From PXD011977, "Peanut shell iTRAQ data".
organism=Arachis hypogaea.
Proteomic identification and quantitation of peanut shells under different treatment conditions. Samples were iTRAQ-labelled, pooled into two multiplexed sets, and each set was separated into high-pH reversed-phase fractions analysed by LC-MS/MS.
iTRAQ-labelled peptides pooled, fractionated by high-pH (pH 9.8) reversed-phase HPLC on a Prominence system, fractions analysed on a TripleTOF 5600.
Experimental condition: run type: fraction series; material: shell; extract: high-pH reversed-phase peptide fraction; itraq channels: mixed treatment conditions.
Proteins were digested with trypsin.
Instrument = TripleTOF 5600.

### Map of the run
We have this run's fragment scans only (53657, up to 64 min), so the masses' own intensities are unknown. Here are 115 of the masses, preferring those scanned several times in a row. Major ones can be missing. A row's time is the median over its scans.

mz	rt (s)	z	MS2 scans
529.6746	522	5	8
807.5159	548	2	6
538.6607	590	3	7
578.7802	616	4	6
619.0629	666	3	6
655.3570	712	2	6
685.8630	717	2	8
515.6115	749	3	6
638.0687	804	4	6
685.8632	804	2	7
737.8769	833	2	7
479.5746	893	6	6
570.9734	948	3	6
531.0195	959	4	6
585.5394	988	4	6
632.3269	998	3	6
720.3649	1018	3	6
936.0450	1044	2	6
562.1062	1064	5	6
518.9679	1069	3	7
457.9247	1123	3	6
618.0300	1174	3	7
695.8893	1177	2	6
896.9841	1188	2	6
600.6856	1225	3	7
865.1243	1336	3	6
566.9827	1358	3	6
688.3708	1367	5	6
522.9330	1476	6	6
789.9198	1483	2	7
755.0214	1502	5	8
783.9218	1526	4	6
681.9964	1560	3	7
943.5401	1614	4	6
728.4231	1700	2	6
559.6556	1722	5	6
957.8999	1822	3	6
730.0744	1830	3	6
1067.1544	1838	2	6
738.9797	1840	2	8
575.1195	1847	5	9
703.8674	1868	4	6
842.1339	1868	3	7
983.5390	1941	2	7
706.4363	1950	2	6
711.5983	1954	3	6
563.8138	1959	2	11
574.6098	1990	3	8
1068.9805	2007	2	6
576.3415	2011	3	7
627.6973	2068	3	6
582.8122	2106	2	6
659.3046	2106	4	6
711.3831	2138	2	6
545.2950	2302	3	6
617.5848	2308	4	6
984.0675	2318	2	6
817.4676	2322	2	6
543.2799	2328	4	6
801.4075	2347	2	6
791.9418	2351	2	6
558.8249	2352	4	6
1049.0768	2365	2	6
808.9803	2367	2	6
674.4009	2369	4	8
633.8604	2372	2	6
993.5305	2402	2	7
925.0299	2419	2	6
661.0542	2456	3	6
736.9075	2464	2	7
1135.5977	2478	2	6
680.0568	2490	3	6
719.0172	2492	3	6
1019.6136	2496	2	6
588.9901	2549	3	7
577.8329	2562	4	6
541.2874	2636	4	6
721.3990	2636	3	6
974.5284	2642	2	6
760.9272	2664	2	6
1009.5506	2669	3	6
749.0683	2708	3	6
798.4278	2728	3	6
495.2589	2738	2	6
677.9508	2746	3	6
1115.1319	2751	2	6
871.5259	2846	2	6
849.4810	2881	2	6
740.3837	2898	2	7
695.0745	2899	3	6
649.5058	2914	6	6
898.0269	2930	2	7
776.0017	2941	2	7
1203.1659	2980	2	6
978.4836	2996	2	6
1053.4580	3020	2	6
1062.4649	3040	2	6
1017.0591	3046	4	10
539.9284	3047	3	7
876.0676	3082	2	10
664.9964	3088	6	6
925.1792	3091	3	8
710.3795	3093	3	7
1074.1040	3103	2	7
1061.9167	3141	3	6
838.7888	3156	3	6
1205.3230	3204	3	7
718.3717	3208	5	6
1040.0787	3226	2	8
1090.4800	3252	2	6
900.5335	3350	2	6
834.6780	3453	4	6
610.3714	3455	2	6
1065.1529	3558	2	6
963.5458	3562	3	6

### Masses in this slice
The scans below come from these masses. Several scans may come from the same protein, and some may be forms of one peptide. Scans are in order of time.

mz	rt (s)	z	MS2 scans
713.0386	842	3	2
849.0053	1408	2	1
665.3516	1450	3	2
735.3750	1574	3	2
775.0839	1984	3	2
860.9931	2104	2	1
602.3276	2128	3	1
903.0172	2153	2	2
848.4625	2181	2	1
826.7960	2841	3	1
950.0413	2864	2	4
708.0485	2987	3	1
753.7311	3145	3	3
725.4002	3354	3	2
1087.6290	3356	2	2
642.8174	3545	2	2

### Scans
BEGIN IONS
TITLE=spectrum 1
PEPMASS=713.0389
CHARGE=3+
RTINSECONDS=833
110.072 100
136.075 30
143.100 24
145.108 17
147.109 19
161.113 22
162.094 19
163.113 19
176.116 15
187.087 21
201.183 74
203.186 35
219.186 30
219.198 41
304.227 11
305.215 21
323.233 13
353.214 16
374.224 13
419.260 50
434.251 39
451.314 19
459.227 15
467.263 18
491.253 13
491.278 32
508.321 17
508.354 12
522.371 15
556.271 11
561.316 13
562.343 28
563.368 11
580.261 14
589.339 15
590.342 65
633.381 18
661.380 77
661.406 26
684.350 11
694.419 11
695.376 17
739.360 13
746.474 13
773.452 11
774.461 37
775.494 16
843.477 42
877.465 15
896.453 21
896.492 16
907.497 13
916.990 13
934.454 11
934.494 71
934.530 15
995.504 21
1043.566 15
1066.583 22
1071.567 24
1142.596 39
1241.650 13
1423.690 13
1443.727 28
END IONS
Sequence: [iTRAQ8plex]-EGVALC[Carbamidomethyl]HAVSDADGK[iTRAQ8plex]
ID confidence: 0.99
Fragment annotation: 110.072 -> Imm-H, 661.380 -> b4, 934.494 -> b6, 590.342 -> b3, 1142.596 -> b8, 434.251 -> b1, 774.461 -> b5, 491.278 -> b2, 562.343 -> a3, 1443.727 -> b11, 1071.567 -> b7, 1066.583 -> y8, 896.453 -> y6, 451.314 -> y1, 633.381 -> a4, 746.474 -> a5, 1241.650 -> b9

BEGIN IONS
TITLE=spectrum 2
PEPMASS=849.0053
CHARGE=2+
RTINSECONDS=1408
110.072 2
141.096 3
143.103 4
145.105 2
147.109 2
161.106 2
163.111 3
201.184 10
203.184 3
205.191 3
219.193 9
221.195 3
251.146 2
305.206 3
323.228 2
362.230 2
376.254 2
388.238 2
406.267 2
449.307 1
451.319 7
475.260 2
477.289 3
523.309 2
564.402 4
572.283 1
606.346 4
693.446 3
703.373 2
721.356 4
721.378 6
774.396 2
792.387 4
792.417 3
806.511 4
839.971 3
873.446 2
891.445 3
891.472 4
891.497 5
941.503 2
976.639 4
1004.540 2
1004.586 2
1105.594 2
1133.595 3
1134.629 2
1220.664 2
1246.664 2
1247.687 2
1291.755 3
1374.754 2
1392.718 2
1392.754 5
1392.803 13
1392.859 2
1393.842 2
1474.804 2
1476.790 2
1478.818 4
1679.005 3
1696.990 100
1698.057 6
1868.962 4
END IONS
Sequence: [iTRAQ8plex]-TAEDAVLELK[iTRAQ8plex]
ID confidence: 0.99
Fragment annotation: 1696.990 -> precursor, 451.319 -> y1, 721.378 -> b4, 891.472 -> b6, 976.639 -> y6, 564.402 -> y2, 606.346 -> b3, 1133.595 -> b8, 792.417 -> b5, 1291.755 -> y9, 693.446 -> y3, 477.289 -> b2, 1004.540 -> b7, 873.446 -> b6-H2O, 1246.664 -> b9, 406.267 -> b1, 774.396 -> b5-H2O, 449.307 -> a2

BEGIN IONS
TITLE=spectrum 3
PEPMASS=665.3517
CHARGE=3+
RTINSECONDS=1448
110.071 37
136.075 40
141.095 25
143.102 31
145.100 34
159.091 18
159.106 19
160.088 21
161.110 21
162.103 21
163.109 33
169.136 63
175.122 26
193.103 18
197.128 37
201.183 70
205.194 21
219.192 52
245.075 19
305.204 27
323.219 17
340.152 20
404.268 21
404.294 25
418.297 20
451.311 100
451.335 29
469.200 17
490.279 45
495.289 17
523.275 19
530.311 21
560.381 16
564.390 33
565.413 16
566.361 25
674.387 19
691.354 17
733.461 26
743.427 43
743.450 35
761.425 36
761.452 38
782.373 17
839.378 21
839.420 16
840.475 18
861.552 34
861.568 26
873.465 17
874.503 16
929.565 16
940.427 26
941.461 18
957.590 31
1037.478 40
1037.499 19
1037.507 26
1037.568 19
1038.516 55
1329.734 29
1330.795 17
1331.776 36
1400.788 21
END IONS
Sequence: [iTRAQ8plex]-VGVGGSPVPTGYEFAPR
ID confidence: 0.90
Fragment annotation: 490.279 -> y4, 743.427 -> b6-H2O, 136.075 -> Imm-Y, 761.452 -> b6, 957.590 -> b8, 175.122 -> y1, 1037.507 -> y9, 733.461 -> a6, 840.475 -> b7-H2O, 782.373 -> y6, 560.381 -> b3, 839.420 -> y7

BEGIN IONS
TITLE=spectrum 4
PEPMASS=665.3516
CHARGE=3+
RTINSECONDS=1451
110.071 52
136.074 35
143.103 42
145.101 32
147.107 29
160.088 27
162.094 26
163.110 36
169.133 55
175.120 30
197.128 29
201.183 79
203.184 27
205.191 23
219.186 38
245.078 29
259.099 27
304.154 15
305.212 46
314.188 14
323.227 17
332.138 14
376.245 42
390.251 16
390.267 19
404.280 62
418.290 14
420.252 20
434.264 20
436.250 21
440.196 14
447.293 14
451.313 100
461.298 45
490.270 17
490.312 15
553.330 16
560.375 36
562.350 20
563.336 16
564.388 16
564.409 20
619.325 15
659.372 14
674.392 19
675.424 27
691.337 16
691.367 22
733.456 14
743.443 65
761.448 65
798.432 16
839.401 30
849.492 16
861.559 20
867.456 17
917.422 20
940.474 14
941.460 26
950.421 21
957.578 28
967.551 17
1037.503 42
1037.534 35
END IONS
Same precursor as scan 3 and at about the same time. The peaks in common include that scan's b3, b6, b8, y1, y4, y7 and y9.
Sequence: [iTRAQ8plex]-VGVGGSPVPTGYEFAPR
ID confidence: 0.99
Fragment annotation: 743.443 -> b6-H2O, 761.448 -> b6, 404.280 -> b1, 305.212 -> tag ion, 461.298 -> b2, 1037.503 -> y9, 560.375 -> b3, 136.074 -> Imm-Y, 175.120 -> y1, 839.401 -> y7, 957.578 -> b8, 490.270 -> y4, 619.325 -> y5, 733.456 -> a6

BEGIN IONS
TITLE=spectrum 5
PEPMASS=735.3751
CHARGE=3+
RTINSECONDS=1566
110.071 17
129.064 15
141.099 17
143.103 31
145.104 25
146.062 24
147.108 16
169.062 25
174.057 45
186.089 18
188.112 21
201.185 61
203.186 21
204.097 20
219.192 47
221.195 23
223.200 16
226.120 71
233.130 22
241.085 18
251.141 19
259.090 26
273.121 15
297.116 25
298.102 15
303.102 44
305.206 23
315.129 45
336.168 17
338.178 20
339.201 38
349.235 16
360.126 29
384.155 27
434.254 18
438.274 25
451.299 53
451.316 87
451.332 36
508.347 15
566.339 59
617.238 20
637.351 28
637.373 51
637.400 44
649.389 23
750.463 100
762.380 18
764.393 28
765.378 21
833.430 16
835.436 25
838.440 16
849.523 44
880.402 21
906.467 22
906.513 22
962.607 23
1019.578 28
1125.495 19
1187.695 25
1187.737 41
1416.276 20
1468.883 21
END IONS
Sequence: [Acetyl]-MEGQEGSQQPQLVLADK[iTRAQ8plex]
ID confidence: 0.99
Fragment annotation: 750.463 -> y4, 451.316 -> y1, 566.339 -> y2, 637.373 -> y3, 174.057 -> b1, 315.129 -> int. EGQ, 303.102 -> b2, 849.523 -> y5, 1187.737 -> y8, 339.201 -> int. PQL, 360.126 -> b3, 297.116 -> int. EGQ-H2O, 146.062 -> a1, 649.389 -> y9-H2O++, 962.607 -> y6

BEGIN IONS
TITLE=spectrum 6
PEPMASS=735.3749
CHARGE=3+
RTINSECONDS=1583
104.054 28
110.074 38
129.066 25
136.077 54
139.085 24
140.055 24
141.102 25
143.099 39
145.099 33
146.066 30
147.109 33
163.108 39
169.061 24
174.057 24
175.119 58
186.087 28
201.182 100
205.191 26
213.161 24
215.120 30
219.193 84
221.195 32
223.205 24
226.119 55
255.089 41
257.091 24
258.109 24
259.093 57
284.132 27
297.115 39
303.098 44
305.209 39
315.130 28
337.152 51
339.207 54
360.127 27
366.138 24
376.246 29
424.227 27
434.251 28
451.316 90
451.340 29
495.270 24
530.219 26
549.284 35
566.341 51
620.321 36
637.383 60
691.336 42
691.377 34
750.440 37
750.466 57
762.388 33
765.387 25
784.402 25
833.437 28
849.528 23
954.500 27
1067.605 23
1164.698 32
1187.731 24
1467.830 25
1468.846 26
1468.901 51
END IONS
Same precursor as scan 5 and at about the same time. The peaks in common include that scan's b2, b3, y1, y2, y3, y4, y5 and y8.
Sequence: [Acetyl]-MEGQEGSQQPQLVLADK[iTRAQ8plex]
ID confidence: 0.99
Fragment annotation: 451.316 -> y1, 637.383 -> y3, 750.466 -> y4, 566.341 -> y2, 303.098 -> b2, 305.209 -> tag ion, 146.066 -> a1, 104.054 -> Imm-M, 360.127 -> b3, 1187.731 -> y8, 174.057 -> b1, 849.528 -> y5

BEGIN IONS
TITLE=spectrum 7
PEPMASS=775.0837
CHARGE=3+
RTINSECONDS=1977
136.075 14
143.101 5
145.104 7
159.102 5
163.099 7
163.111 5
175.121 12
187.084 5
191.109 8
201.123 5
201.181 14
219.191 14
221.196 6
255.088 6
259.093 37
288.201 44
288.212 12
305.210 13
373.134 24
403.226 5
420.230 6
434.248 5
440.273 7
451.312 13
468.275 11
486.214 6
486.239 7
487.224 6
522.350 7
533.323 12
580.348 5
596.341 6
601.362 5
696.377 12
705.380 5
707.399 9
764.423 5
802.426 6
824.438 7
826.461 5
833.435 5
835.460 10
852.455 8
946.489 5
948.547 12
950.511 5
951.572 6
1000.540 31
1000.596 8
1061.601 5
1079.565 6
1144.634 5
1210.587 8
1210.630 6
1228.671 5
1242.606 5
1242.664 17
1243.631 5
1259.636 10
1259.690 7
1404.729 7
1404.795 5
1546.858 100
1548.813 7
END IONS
Sequence: [iTRAQ8plex]-DLYQATVDIPTPGLTATSR
ID confidence: 0.90
Fragment annotation: 1000.540 -> y10, 136.075 -> Imm-Y, 305.210 -> tag ion, 696.377 -> b3, 533.323 -> b2, 175.121 -> y1, 824.438 -> b4, 1210.630 -> b8, 1228.671 -> y12, 705.380 -> y7

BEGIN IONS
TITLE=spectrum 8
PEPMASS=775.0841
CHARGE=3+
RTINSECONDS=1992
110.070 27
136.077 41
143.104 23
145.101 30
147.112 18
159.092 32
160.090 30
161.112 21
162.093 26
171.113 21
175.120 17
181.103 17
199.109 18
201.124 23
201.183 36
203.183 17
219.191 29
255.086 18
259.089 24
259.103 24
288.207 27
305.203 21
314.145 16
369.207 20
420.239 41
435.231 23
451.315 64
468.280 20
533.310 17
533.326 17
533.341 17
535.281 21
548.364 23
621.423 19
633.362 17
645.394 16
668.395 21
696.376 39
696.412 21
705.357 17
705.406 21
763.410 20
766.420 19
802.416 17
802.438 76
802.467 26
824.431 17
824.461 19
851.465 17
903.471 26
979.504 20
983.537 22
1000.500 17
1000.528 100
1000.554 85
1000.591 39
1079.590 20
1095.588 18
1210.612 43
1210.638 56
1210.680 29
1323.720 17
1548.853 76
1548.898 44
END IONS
Same precursor as scan 7 and at about the same time. Shared peaks include scan 7's b2, b3, b4, b8, y1 and y10.
Sequence: [iTRAQ8plex]-DLYQATVDIPTPGLTATSR
ID confidence: 0.99
Fragment annotation: 1000.554 -> y10, 802.438 -> y8, 1210.638 -> b8, 136.077 -> Imm-Y, 420.239 -> b1, 696.376 -> b3, 668.395 -> a3, 535.281 -> y5, 979.504 -> b6-NH3, 1095.588 -> b7, 1323.720 -> b9, 533.326 -> b2, 824.431 -> b4, 175.120 -> y1

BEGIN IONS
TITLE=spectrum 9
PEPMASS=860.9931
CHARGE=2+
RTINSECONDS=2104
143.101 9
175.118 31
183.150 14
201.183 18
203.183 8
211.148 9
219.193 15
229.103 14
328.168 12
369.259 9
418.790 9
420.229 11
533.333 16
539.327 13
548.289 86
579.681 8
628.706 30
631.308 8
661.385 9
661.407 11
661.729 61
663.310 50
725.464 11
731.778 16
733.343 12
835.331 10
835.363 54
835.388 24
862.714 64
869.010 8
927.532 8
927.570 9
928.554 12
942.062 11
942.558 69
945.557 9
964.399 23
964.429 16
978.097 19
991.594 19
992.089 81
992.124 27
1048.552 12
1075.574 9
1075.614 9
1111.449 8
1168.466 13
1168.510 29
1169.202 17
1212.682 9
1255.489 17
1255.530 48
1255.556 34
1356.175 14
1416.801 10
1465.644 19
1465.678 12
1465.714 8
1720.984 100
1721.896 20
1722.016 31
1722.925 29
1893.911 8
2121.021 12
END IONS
Sequence: [iTRAQ8plex]-DIIGLQEQVFVR
ID confidence: 0.90
Fragment annotation: 1720.984 -> precursor, 175.118 -> y1, 533.333 -> b2, 1075.574 -> y9, 927.532 -> b6-NH3

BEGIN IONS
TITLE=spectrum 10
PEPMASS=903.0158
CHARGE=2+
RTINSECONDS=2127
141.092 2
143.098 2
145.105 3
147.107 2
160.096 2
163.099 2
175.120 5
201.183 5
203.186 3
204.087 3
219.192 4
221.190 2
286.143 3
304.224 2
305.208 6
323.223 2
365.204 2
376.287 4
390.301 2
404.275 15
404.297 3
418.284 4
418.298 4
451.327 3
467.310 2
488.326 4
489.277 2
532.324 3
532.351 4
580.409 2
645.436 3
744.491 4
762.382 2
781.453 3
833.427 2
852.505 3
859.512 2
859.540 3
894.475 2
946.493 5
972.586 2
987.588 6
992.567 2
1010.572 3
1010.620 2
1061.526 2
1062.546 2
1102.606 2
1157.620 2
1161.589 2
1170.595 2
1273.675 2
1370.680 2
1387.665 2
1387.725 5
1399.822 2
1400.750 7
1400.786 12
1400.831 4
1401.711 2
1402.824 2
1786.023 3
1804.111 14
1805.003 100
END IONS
Sequence: [iTRAQ8plex]-LNLVDLAGSENISR
ID confidence: 0.90
Fragment annotation: 1805.003 -> precursor, 1387.725 -> y13, 946.493 -> y9, 175.120 -> y1, 418.298 -> b1, 744.491 -> b4, 645.436 -> b3, 833.427 -> y8, 859.512 -> b5, 972.586 -> b6, 1061.526 -> y10, 390.301 -> a1, 1370.680 -> y13-NH3, 762.382 -> y7, 489.277 -> y4, 1273.675 -> y12

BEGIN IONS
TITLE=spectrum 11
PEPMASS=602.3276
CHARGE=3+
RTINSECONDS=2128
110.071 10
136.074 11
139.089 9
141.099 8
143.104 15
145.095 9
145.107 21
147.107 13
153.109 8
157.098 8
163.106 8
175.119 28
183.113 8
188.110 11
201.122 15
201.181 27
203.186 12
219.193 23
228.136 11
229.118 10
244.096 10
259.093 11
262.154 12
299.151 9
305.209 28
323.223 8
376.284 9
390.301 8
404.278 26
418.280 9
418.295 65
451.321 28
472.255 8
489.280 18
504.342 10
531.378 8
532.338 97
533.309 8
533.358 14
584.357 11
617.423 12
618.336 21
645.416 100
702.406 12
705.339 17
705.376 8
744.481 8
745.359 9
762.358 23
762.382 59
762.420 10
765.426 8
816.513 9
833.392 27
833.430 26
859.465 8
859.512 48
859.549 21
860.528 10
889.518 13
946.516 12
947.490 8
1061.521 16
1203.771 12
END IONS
The same neutral mass as scan 10, in a different charge state and at about the same time. Shared peaks include that scan's b1, b4, b5, y1, y4, y7 and y10.
Sequence: [iTRAQ8plex]-LNLVDLAGSENISR
ID confidence: 0.99
Fragment annotation: 645.416 -> b3, 532.338 -> b2, 418.295 -> b1, 762.382 -> y7, 859.512 -> b5, 175.119 -> y1, 305.209 -> tag ion, 489.280 -> y4, 705.339 -> y6, 1061.521 -> y10, 201.122 -> int. IS, 262.154 -> y2, 617.423 -> a3, 228.136 -> int. NL, 229.118 -> int. DL, 504.342 -> a2, 745.359 -> y7-NH3, 183.113 -> int. IS-H2O, 390.301 -> a1, 472.255 -> y4-NH3, 744.481 -> b4

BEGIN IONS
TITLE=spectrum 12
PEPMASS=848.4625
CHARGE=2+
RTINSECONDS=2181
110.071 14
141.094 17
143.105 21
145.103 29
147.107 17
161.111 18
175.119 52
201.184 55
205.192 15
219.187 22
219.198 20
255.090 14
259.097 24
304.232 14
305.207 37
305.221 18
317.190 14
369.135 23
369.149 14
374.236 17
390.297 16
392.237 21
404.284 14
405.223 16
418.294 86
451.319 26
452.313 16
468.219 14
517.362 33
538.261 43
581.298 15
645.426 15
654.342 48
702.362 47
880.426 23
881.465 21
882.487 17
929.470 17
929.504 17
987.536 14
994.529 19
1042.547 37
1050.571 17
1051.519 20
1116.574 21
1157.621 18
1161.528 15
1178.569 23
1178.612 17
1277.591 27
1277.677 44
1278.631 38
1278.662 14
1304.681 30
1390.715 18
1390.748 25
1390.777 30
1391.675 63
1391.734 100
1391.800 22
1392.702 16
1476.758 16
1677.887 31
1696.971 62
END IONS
Sequence: [iTRAQ8plex]-SFDLNLPAEMVR
ID confidence: 0.99
Fragment annotation: 175.119 -> y1, 654.342 -> b3, 702.362 -> y6, 1304.681 -> y11, 881.465 -> b5, 392.237 -> b1, 1157.621 -> y10, 929.504 -> y8, 405.223 -> y3

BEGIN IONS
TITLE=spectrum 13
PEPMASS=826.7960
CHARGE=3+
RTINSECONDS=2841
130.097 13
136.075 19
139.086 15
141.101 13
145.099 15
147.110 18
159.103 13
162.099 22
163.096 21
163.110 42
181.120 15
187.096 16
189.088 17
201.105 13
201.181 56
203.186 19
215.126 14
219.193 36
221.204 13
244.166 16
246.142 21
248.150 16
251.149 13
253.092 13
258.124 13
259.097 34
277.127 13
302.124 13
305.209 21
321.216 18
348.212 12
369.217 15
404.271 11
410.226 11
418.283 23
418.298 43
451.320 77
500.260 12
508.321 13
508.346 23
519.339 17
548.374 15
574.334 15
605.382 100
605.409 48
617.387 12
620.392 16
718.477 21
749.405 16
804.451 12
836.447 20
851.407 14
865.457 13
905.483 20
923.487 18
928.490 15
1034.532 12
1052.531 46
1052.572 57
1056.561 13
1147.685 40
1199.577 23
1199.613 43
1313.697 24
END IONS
Sequence: [iTRAQ8plex]-LTTESSEFLFSDVIPGK[iTRAQ8plex]
ID confidence: 0.99
Fragment annotation: 605.382 -> y3, 451.320 -> y1, 1052.531 -> b7, 1199.613 -> b8, 418.298 -> b1, 508.346 -> y2, 718.477 -> y4, 905.483 -> b6-H2O, 923.487 -> b6, 519.339 -> b2, 620.392 -> b3, 865.457 -> y13++, 1034.532 -> b7-H2O

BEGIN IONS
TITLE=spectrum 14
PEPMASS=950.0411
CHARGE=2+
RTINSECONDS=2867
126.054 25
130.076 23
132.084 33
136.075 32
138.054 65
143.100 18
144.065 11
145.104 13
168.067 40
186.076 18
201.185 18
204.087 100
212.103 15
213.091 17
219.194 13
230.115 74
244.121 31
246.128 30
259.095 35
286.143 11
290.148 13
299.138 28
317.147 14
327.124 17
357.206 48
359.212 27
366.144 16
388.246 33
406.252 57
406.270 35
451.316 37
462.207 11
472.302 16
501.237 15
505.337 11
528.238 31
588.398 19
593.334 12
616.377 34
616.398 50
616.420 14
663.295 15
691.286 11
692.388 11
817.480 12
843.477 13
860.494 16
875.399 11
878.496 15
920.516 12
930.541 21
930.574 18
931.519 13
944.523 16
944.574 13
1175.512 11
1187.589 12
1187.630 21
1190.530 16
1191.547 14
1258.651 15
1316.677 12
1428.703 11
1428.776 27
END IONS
Sequence: none found

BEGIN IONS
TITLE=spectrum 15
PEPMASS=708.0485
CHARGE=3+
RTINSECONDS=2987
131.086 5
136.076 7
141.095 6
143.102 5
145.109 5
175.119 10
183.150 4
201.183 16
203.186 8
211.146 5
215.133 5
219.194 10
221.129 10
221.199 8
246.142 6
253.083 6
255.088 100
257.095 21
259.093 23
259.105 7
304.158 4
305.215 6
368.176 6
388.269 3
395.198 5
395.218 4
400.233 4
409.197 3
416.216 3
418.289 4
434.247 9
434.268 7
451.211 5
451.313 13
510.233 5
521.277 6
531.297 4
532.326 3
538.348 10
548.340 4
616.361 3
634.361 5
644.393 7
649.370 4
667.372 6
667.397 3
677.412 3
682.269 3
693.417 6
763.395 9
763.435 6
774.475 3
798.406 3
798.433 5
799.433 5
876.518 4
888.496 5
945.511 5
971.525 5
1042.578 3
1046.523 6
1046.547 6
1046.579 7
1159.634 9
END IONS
Sequence: [iTRAQ8plex]-EPIPSVLLSLSGDN[Deamidated]GYR
ID confidence: 0.45
Fragment annotation: 175.119 -> y1, 434.247 -> b1, 644.393 -> b3, 136.076 -> Imm-Y, 395.198 -> y3, 510.233 -> y4, 531.297 -> b2, 682.269 -> y6

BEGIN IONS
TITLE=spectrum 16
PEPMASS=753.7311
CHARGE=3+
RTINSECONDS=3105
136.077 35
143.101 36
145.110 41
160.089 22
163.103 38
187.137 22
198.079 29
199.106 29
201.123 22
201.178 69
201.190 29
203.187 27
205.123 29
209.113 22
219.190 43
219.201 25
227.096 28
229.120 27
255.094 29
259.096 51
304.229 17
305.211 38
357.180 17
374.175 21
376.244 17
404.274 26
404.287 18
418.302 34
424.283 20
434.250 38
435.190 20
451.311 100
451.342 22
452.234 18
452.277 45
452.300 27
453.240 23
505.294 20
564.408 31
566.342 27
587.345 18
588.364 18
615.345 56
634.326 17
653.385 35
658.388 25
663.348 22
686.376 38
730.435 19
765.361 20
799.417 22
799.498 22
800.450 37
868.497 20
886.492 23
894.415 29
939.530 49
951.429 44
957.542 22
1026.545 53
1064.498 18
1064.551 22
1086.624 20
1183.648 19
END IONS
Sequence: [iTRAQ8plex]-FYAISAEFPEFSN[Deamidated]K[iTRAQ8plex]
ID confidence: 0.99
Fragment annotation: 451.311 -> y1, 615.345 -> b2, 1026.545 -> y6, 939.530 -> b6-H2O, 452.277 -> b1, 686.376 -> b3, 305.211 -> tag ion, 800.450 -> y4, 136.077 -> Imm-Y, 653.385 -> y3, 566.342 -> y2, 658.388 -> a3, 886.492 -> b5, 957.542 -> b6, 868.497 -> b5-H2O, 435.190 -> int. SAEF, 424.283 -> a1, 587.345 -> a2

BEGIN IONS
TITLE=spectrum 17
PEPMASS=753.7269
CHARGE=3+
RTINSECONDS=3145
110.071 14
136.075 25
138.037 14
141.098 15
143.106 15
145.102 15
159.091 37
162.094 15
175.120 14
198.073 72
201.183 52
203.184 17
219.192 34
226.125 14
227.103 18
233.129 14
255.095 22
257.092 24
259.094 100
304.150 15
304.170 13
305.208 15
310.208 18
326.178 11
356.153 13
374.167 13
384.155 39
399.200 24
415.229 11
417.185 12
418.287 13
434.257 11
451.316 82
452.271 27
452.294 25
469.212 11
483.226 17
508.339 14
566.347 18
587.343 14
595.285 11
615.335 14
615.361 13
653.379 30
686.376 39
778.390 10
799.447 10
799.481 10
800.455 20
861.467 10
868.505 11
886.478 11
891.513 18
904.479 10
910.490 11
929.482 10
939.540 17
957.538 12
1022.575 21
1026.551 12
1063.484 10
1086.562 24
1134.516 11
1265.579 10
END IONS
The same precursor as scan 16. Recurring here: scan 16's b2, b3, b6, y1, y2, y3, y4 and y6.
Sequence: [iTRAQ8plex]-FYAISAEFPEFSN[Deamidated]K[iTRAQ8plex]
ID confidence: 0.99
Fragment annotation: 451.316 -> y1, 686.376 -> b3, 653.379 -> y3, 136.075 -> Imm-Y, 1086.562 -> b7, 800.455 -> y4, 566.347 -> y2, 939.540 -> b6-H2O, 615.335 -> b2, 587.343 -> a2, 1026.551 -> y6, 957.538 -> b6, 929.482 -> y5, 778.390 -> y11-H2O++, 799.481 -> b4

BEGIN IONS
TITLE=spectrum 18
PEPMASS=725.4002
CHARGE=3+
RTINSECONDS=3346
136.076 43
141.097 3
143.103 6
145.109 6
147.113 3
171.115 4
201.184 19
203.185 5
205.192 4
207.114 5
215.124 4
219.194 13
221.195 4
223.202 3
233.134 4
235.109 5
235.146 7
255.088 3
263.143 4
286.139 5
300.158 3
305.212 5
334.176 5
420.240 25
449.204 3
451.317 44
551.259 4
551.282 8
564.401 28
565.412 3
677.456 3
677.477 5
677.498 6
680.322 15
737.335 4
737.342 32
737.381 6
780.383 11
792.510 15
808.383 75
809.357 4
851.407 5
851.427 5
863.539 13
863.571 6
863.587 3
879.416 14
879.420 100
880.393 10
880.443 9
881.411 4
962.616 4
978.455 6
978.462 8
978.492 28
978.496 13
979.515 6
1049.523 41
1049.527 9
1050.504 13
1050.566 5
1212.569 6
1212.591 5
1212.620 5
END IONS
Sequence: [iTRAQ8plex]-DMEGAAVAYVADLLK[iTRAQ8plex]
ID confidence: 0.99
Fragment annotation: 879.420 -> b6, 808.383 -> b5, 451.317 -> y1, 136.076 -> Imm-Y, 1049.523 -> b8, 737.342 -> b4, 564.401 -> y2, 978.492 -> b7, 420.240 -> b1, 792.510 -> y4, 680.322 -> b3, 863.539 -> y5, 780.383 -> a5, 551.282 -> b2, 286.139 -> int. VAD, 305.212 -> tag ion, 677.477 -> y3, 851.427 -> a6, 1212.591 -> b9, 235.109 -> int. AY, 207.114 -> int. AY-CO, 334.176 -> int. VAY, 171.115 -> int. AV, 962.616 -> y6, 449.204 -> int. YVAD, 300.158 -> int. ADL

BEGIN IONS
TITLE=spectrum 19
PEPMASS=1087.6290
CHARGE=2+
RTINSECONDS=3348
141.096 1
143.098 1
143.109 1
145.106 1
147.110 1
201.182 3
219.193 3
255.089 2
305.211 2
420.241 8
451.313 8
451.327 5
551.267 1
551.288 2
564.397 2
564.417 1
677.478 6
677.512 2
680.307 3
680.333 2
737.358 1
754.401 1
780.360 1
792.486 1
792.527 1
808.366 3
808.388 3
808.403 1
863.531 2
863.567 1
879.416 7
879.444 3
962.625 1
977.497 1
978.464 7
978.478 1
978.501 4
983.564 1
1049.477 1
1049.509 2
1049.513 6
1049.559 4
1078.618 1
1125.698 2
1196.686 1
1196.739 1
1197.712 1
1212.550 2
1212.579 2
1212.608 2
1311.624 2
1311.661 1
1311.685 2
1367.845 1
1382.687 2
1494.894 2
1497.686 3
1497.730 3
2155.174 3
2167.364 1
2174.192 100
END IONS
The same neutral mass as scan 18, in a different charge state and at about the same time. Shared peaks include scan 18's b7, b8, b9, y1, y2, y3, y4 and y6.
Sequence: [iTRAQ8plex]-DMEGAAVAYVADLLK[iTRAQ8plex]
ID confidence: 0.99
Fragment annotation: 420.241 -> b1, 451.313 -> y1, 879.416 -> b6, 1049.513 -> b8, 677.478 -> y3, 1497.730 -> b12, 808.388 -> b5, 1212.579 -> b9, 564.397 -> y2, 1494.894 -> y12, 1125.698 -> y7, 551.288 -> b2, 680.333 -> b3, 1382.687 -> b11, 792.527 -> y4, 737.358 -> b4, 863.567 -> y5, 1311.661 -> b10, 1196.739 -> y8, 978.478 -> b7, 1078.618 -> precursor-H2O++, 962.625 -> y6

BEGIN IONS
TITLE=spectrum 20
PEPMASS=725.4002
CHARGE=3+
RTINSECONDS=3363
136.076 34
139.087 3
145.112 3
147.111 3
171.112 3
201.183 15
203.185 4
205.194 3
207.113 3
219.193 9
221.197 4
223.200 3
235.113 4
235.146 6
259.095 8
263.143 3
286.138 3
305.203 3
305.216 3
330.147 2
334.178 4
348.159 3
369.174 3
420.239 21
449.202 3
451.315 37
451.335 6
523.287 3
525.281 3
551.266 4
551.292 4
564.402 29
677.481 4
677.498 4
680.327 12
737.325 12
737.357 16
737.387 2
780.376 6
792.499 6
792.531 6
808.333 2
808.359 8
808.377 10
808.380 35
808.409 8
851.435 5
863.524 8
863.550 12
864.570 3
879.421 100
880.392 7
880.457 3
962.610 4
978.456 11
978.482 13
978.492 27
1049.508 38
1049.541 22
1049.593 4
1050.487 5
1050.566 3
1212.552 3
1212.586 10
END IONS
Same precursor as scan 18 and at about the same time. The peaks in common include scan 18's b8, b9, y1, y2, y3, y4, y5 and y6.
Sequence: [iTRAQ8plex]-DMEGAAVAYVADLLK[iTRAQ8plex]
ID confidence: 0.99
Fragment annotation: 879.421 -> b6, 1049.508 -> b8, 451.315 -> y1, 808.380 -> b5, 136.076 -> Imm-Y, 564.402 -> y2, 420.239 -> b1, 737.357 -> b4, 978.482 -> b7, 680.327 -> b3, 863.550 -> y5, 1212.586 -> b9, 792.499 -> y4, 962.610 -> y6, 677.481 -> y3, 334.178 -> int. VAY, 286.138 -> int. VAD, 171.112 -> int. AV, 523.287 -> a2, 449.202 -> int. YVAD

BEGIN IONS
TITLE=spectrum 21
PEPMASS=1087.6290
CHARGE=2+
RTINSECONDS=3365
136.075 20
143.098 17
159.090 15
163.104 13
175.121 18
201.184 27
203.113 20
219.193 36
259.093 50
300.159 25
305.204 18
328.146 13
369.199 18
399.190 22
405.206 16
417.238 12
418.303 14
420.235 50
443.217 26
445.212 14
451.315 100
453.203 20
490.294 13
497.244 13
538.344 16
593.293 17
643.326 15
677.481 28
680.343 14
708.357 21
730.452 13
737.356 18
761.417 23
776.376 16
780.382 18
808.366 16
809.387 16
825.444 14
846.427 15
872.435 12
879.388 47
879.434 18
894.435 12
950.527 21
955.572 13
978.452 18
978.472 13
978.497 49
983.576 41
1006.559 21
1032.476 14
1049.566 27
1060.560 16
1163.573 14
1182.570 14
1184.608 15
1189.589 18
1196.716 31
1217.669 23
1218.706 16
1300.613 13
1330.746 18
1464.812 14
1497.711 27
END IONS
Same precursor as scan 19 and at about the same time. Recurring here: scan 19's b1, b4, b6, b7, b12, y1, y3 and y8.
Sequence: [iTRAQ8plex]-DMEGAAVAYVADLLK[iTRAQ8plex]
ID confidence: 0.99
Fragment annotation: 451.315 -> y1, 420.235 -> b1, 978.497 -> b7, 1196.716 -> y8, 677.481 -> y3, 1497.711 -> b12, 136.075 -> Imm-Y, 737.356 -> b4, 780.382 -> a5, 879.434 -> b6, 808.366 -> b5

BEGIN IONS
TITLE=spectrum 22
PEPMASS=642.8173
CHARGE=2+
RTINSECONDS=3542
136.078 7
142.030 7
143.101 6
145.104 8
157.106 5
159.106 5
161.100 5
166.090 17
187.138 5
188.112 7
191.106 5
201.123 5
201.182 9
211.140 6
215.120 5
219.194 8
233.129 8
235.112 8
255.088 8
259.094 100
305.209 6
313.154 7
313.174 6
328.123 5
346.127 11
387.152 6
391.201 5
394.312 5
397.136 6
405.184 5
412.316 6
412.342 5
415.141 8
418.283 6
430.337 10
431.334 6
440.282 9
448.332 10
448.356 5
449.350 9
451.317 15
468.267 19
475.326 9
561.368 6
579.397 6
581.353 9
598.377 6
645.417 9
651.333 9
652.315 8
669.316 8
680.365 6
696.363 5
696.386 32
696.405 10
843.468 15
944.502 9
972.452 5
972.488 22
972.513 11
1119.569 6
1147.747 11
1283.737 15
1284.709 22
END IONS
Sequence: [iTRAQ8plex]-YLDFEFF
ID confidence: 0.99
Fragment annotation: 696.386 -> b3, 972.488 -> b5, 468.267 -> b1, 843.468 -> b4, 440.282 -> a1, 581.353 -> b2, 944.502 -> a5, 136.078 -> Imm-Y, 313.154 -> y2, 1119.569 -> b6

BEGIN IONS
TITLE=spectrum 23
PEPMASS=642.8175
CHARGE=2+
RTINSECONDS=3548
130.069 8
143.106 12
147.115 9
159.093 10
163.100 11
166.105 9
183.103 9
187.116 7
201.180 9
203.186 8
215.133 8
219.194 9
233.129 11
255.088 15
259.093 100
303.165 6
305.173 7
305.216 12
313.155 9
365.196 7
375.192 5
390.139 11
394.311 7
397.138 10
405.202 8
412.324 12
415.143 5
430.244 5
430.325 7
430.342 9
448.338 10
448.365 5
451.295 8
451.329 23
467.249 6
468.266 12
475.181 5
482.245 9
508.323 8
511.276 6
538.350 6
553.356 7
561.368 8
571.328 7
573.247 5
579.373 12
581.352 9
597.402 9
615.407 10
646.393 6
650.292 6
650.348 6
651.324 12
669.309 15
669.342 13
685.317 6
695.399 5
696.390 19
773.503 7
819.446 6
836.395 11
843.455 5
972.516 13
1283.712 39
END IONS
Same precursor as scan 22 and at about the same time. The peaks in common include scan 22's b2, b3, b4 and y2.
Sequence: [iTRAQ8plex]-YLDFEFF
ID confidence: 0.90
Fragment annotation: 696.390 -> b3, 972.516 -> b5, 581.352 -> b2, 313.155 -> y2, 553.356 -> a2, 843.455 -> b4

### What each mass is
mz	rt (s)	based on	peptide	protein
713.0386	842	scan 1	[iTRAQ8plex]-EGVALC[Carbamidomethyl]HAVSDADGK[iTRAQ8plex]	Carbohydrate-binding-like fold protein (A0A445CMQ2)
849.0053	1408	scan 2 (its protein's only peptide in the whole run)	[iTRAQ8plex]-TAEDAVLELK[iTRAQ8plex]	HpcH/HpaI aldolase/citrate lyase domain-containing protein (A0A444ZBE2) (rests on one peptide)
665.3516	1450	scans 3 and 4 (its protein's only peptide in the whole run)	[iTRAQ8plex]-VGVGGSPVPTGYEFAPR	Myb/SANT-like DNA-binding domain-containing protein (A0A445D2G3) (rests on one peptide)
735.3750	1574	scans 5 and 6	[Acetyl]-MEGQEGSQQPQLVLADK[iTRAQ8plex]	26S proteasome regulatory subunit RPN7 (A0A445ATF2)
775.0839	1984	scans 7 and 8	[iTRAQ8plex]-DLYQATVDIPTPGLTATSR	Carbohydrate-binding-like fold protein (A0A445CMQ2)
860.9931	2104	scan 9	[iTRAQ8plex]-DIIGLQEQVFVR	Cullin-1 (A0A445DIE9)
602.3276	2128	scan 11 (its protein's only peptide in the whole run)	[iTRAQ8plex]-LNLVDLAGSENISR	Kinesin motor domain-containing protein (A0A445E4K6) (rests on one peptide)
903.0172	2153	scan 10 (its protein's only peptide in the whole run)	[iTRAQ8plex]-LNLVDLAGSENISR	Kinesin motor domain-containing protein (A0A445E4K6) (rests on one peptide)
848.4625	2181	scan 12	[iTRAQ8plex]-SFDLNLPAEMVR	Cullin-1 (A0A445DIE9)
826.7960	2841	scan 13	[iTRAQ8plex]-LTTESSEFLFSDVIPGK[iTRAQ8plex]	Carbohydrate-binding-like fold protein (A0A445CMQ2)
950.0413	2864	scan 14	unknown	-
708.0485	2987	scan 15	[iTRAQ8plex]-EPIPSVLLSLSGDN[Deamidated]GYR (only a guess)	Carbohydrate-binding-like fold protein (A0A445CMQ2), if the peptide is right
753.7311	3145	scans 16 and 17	[iTRAQ8plex]-FYAISAEFPEFSN[Deamidated]K[iTRAQ8plex]	Calreticulin (A0A445BKU9)
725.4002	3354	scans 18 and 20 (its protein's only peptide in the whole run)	[iTRAQ8plex]-DMEGAAVAYVADLLK[iTRAQ8plex]	Nucleoside phosphorylase domain-containing protein (A0A445BSI7) (rests on one peptide)
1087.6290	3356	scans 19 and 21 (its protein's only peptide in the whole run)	[iTRAQ8plex]-DMEGAAVAYVADLLK[iTRAQ8plex]	Nucleoside phosphorylase domain-containing protein (A0A445BSI7) (rests on one peptide)
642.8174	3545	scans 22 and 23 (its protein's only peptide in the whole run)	[iTRAQ8plex]-YLDFEFF	non-specific serine/threonine protein kinase (A0A445DC30) (rests on one peptide)

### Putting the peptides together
- Scans 1, 7, 8 and 13: 3 peptides of Carbohydrate-binding-like fold protein (Ahy_A06g027131, A0A445CMQ2). These scans cover residues 262-276, 551-567 and 1231-1249 of its 1262 residues. Scan 15 may belong here too.
- Scans 9 and 12: 2 peptides of Cullin-1 (Ahy_A04g020744, A0A445DIE9). These scans cover residues 357-368 and 547-558 of its 766 residues.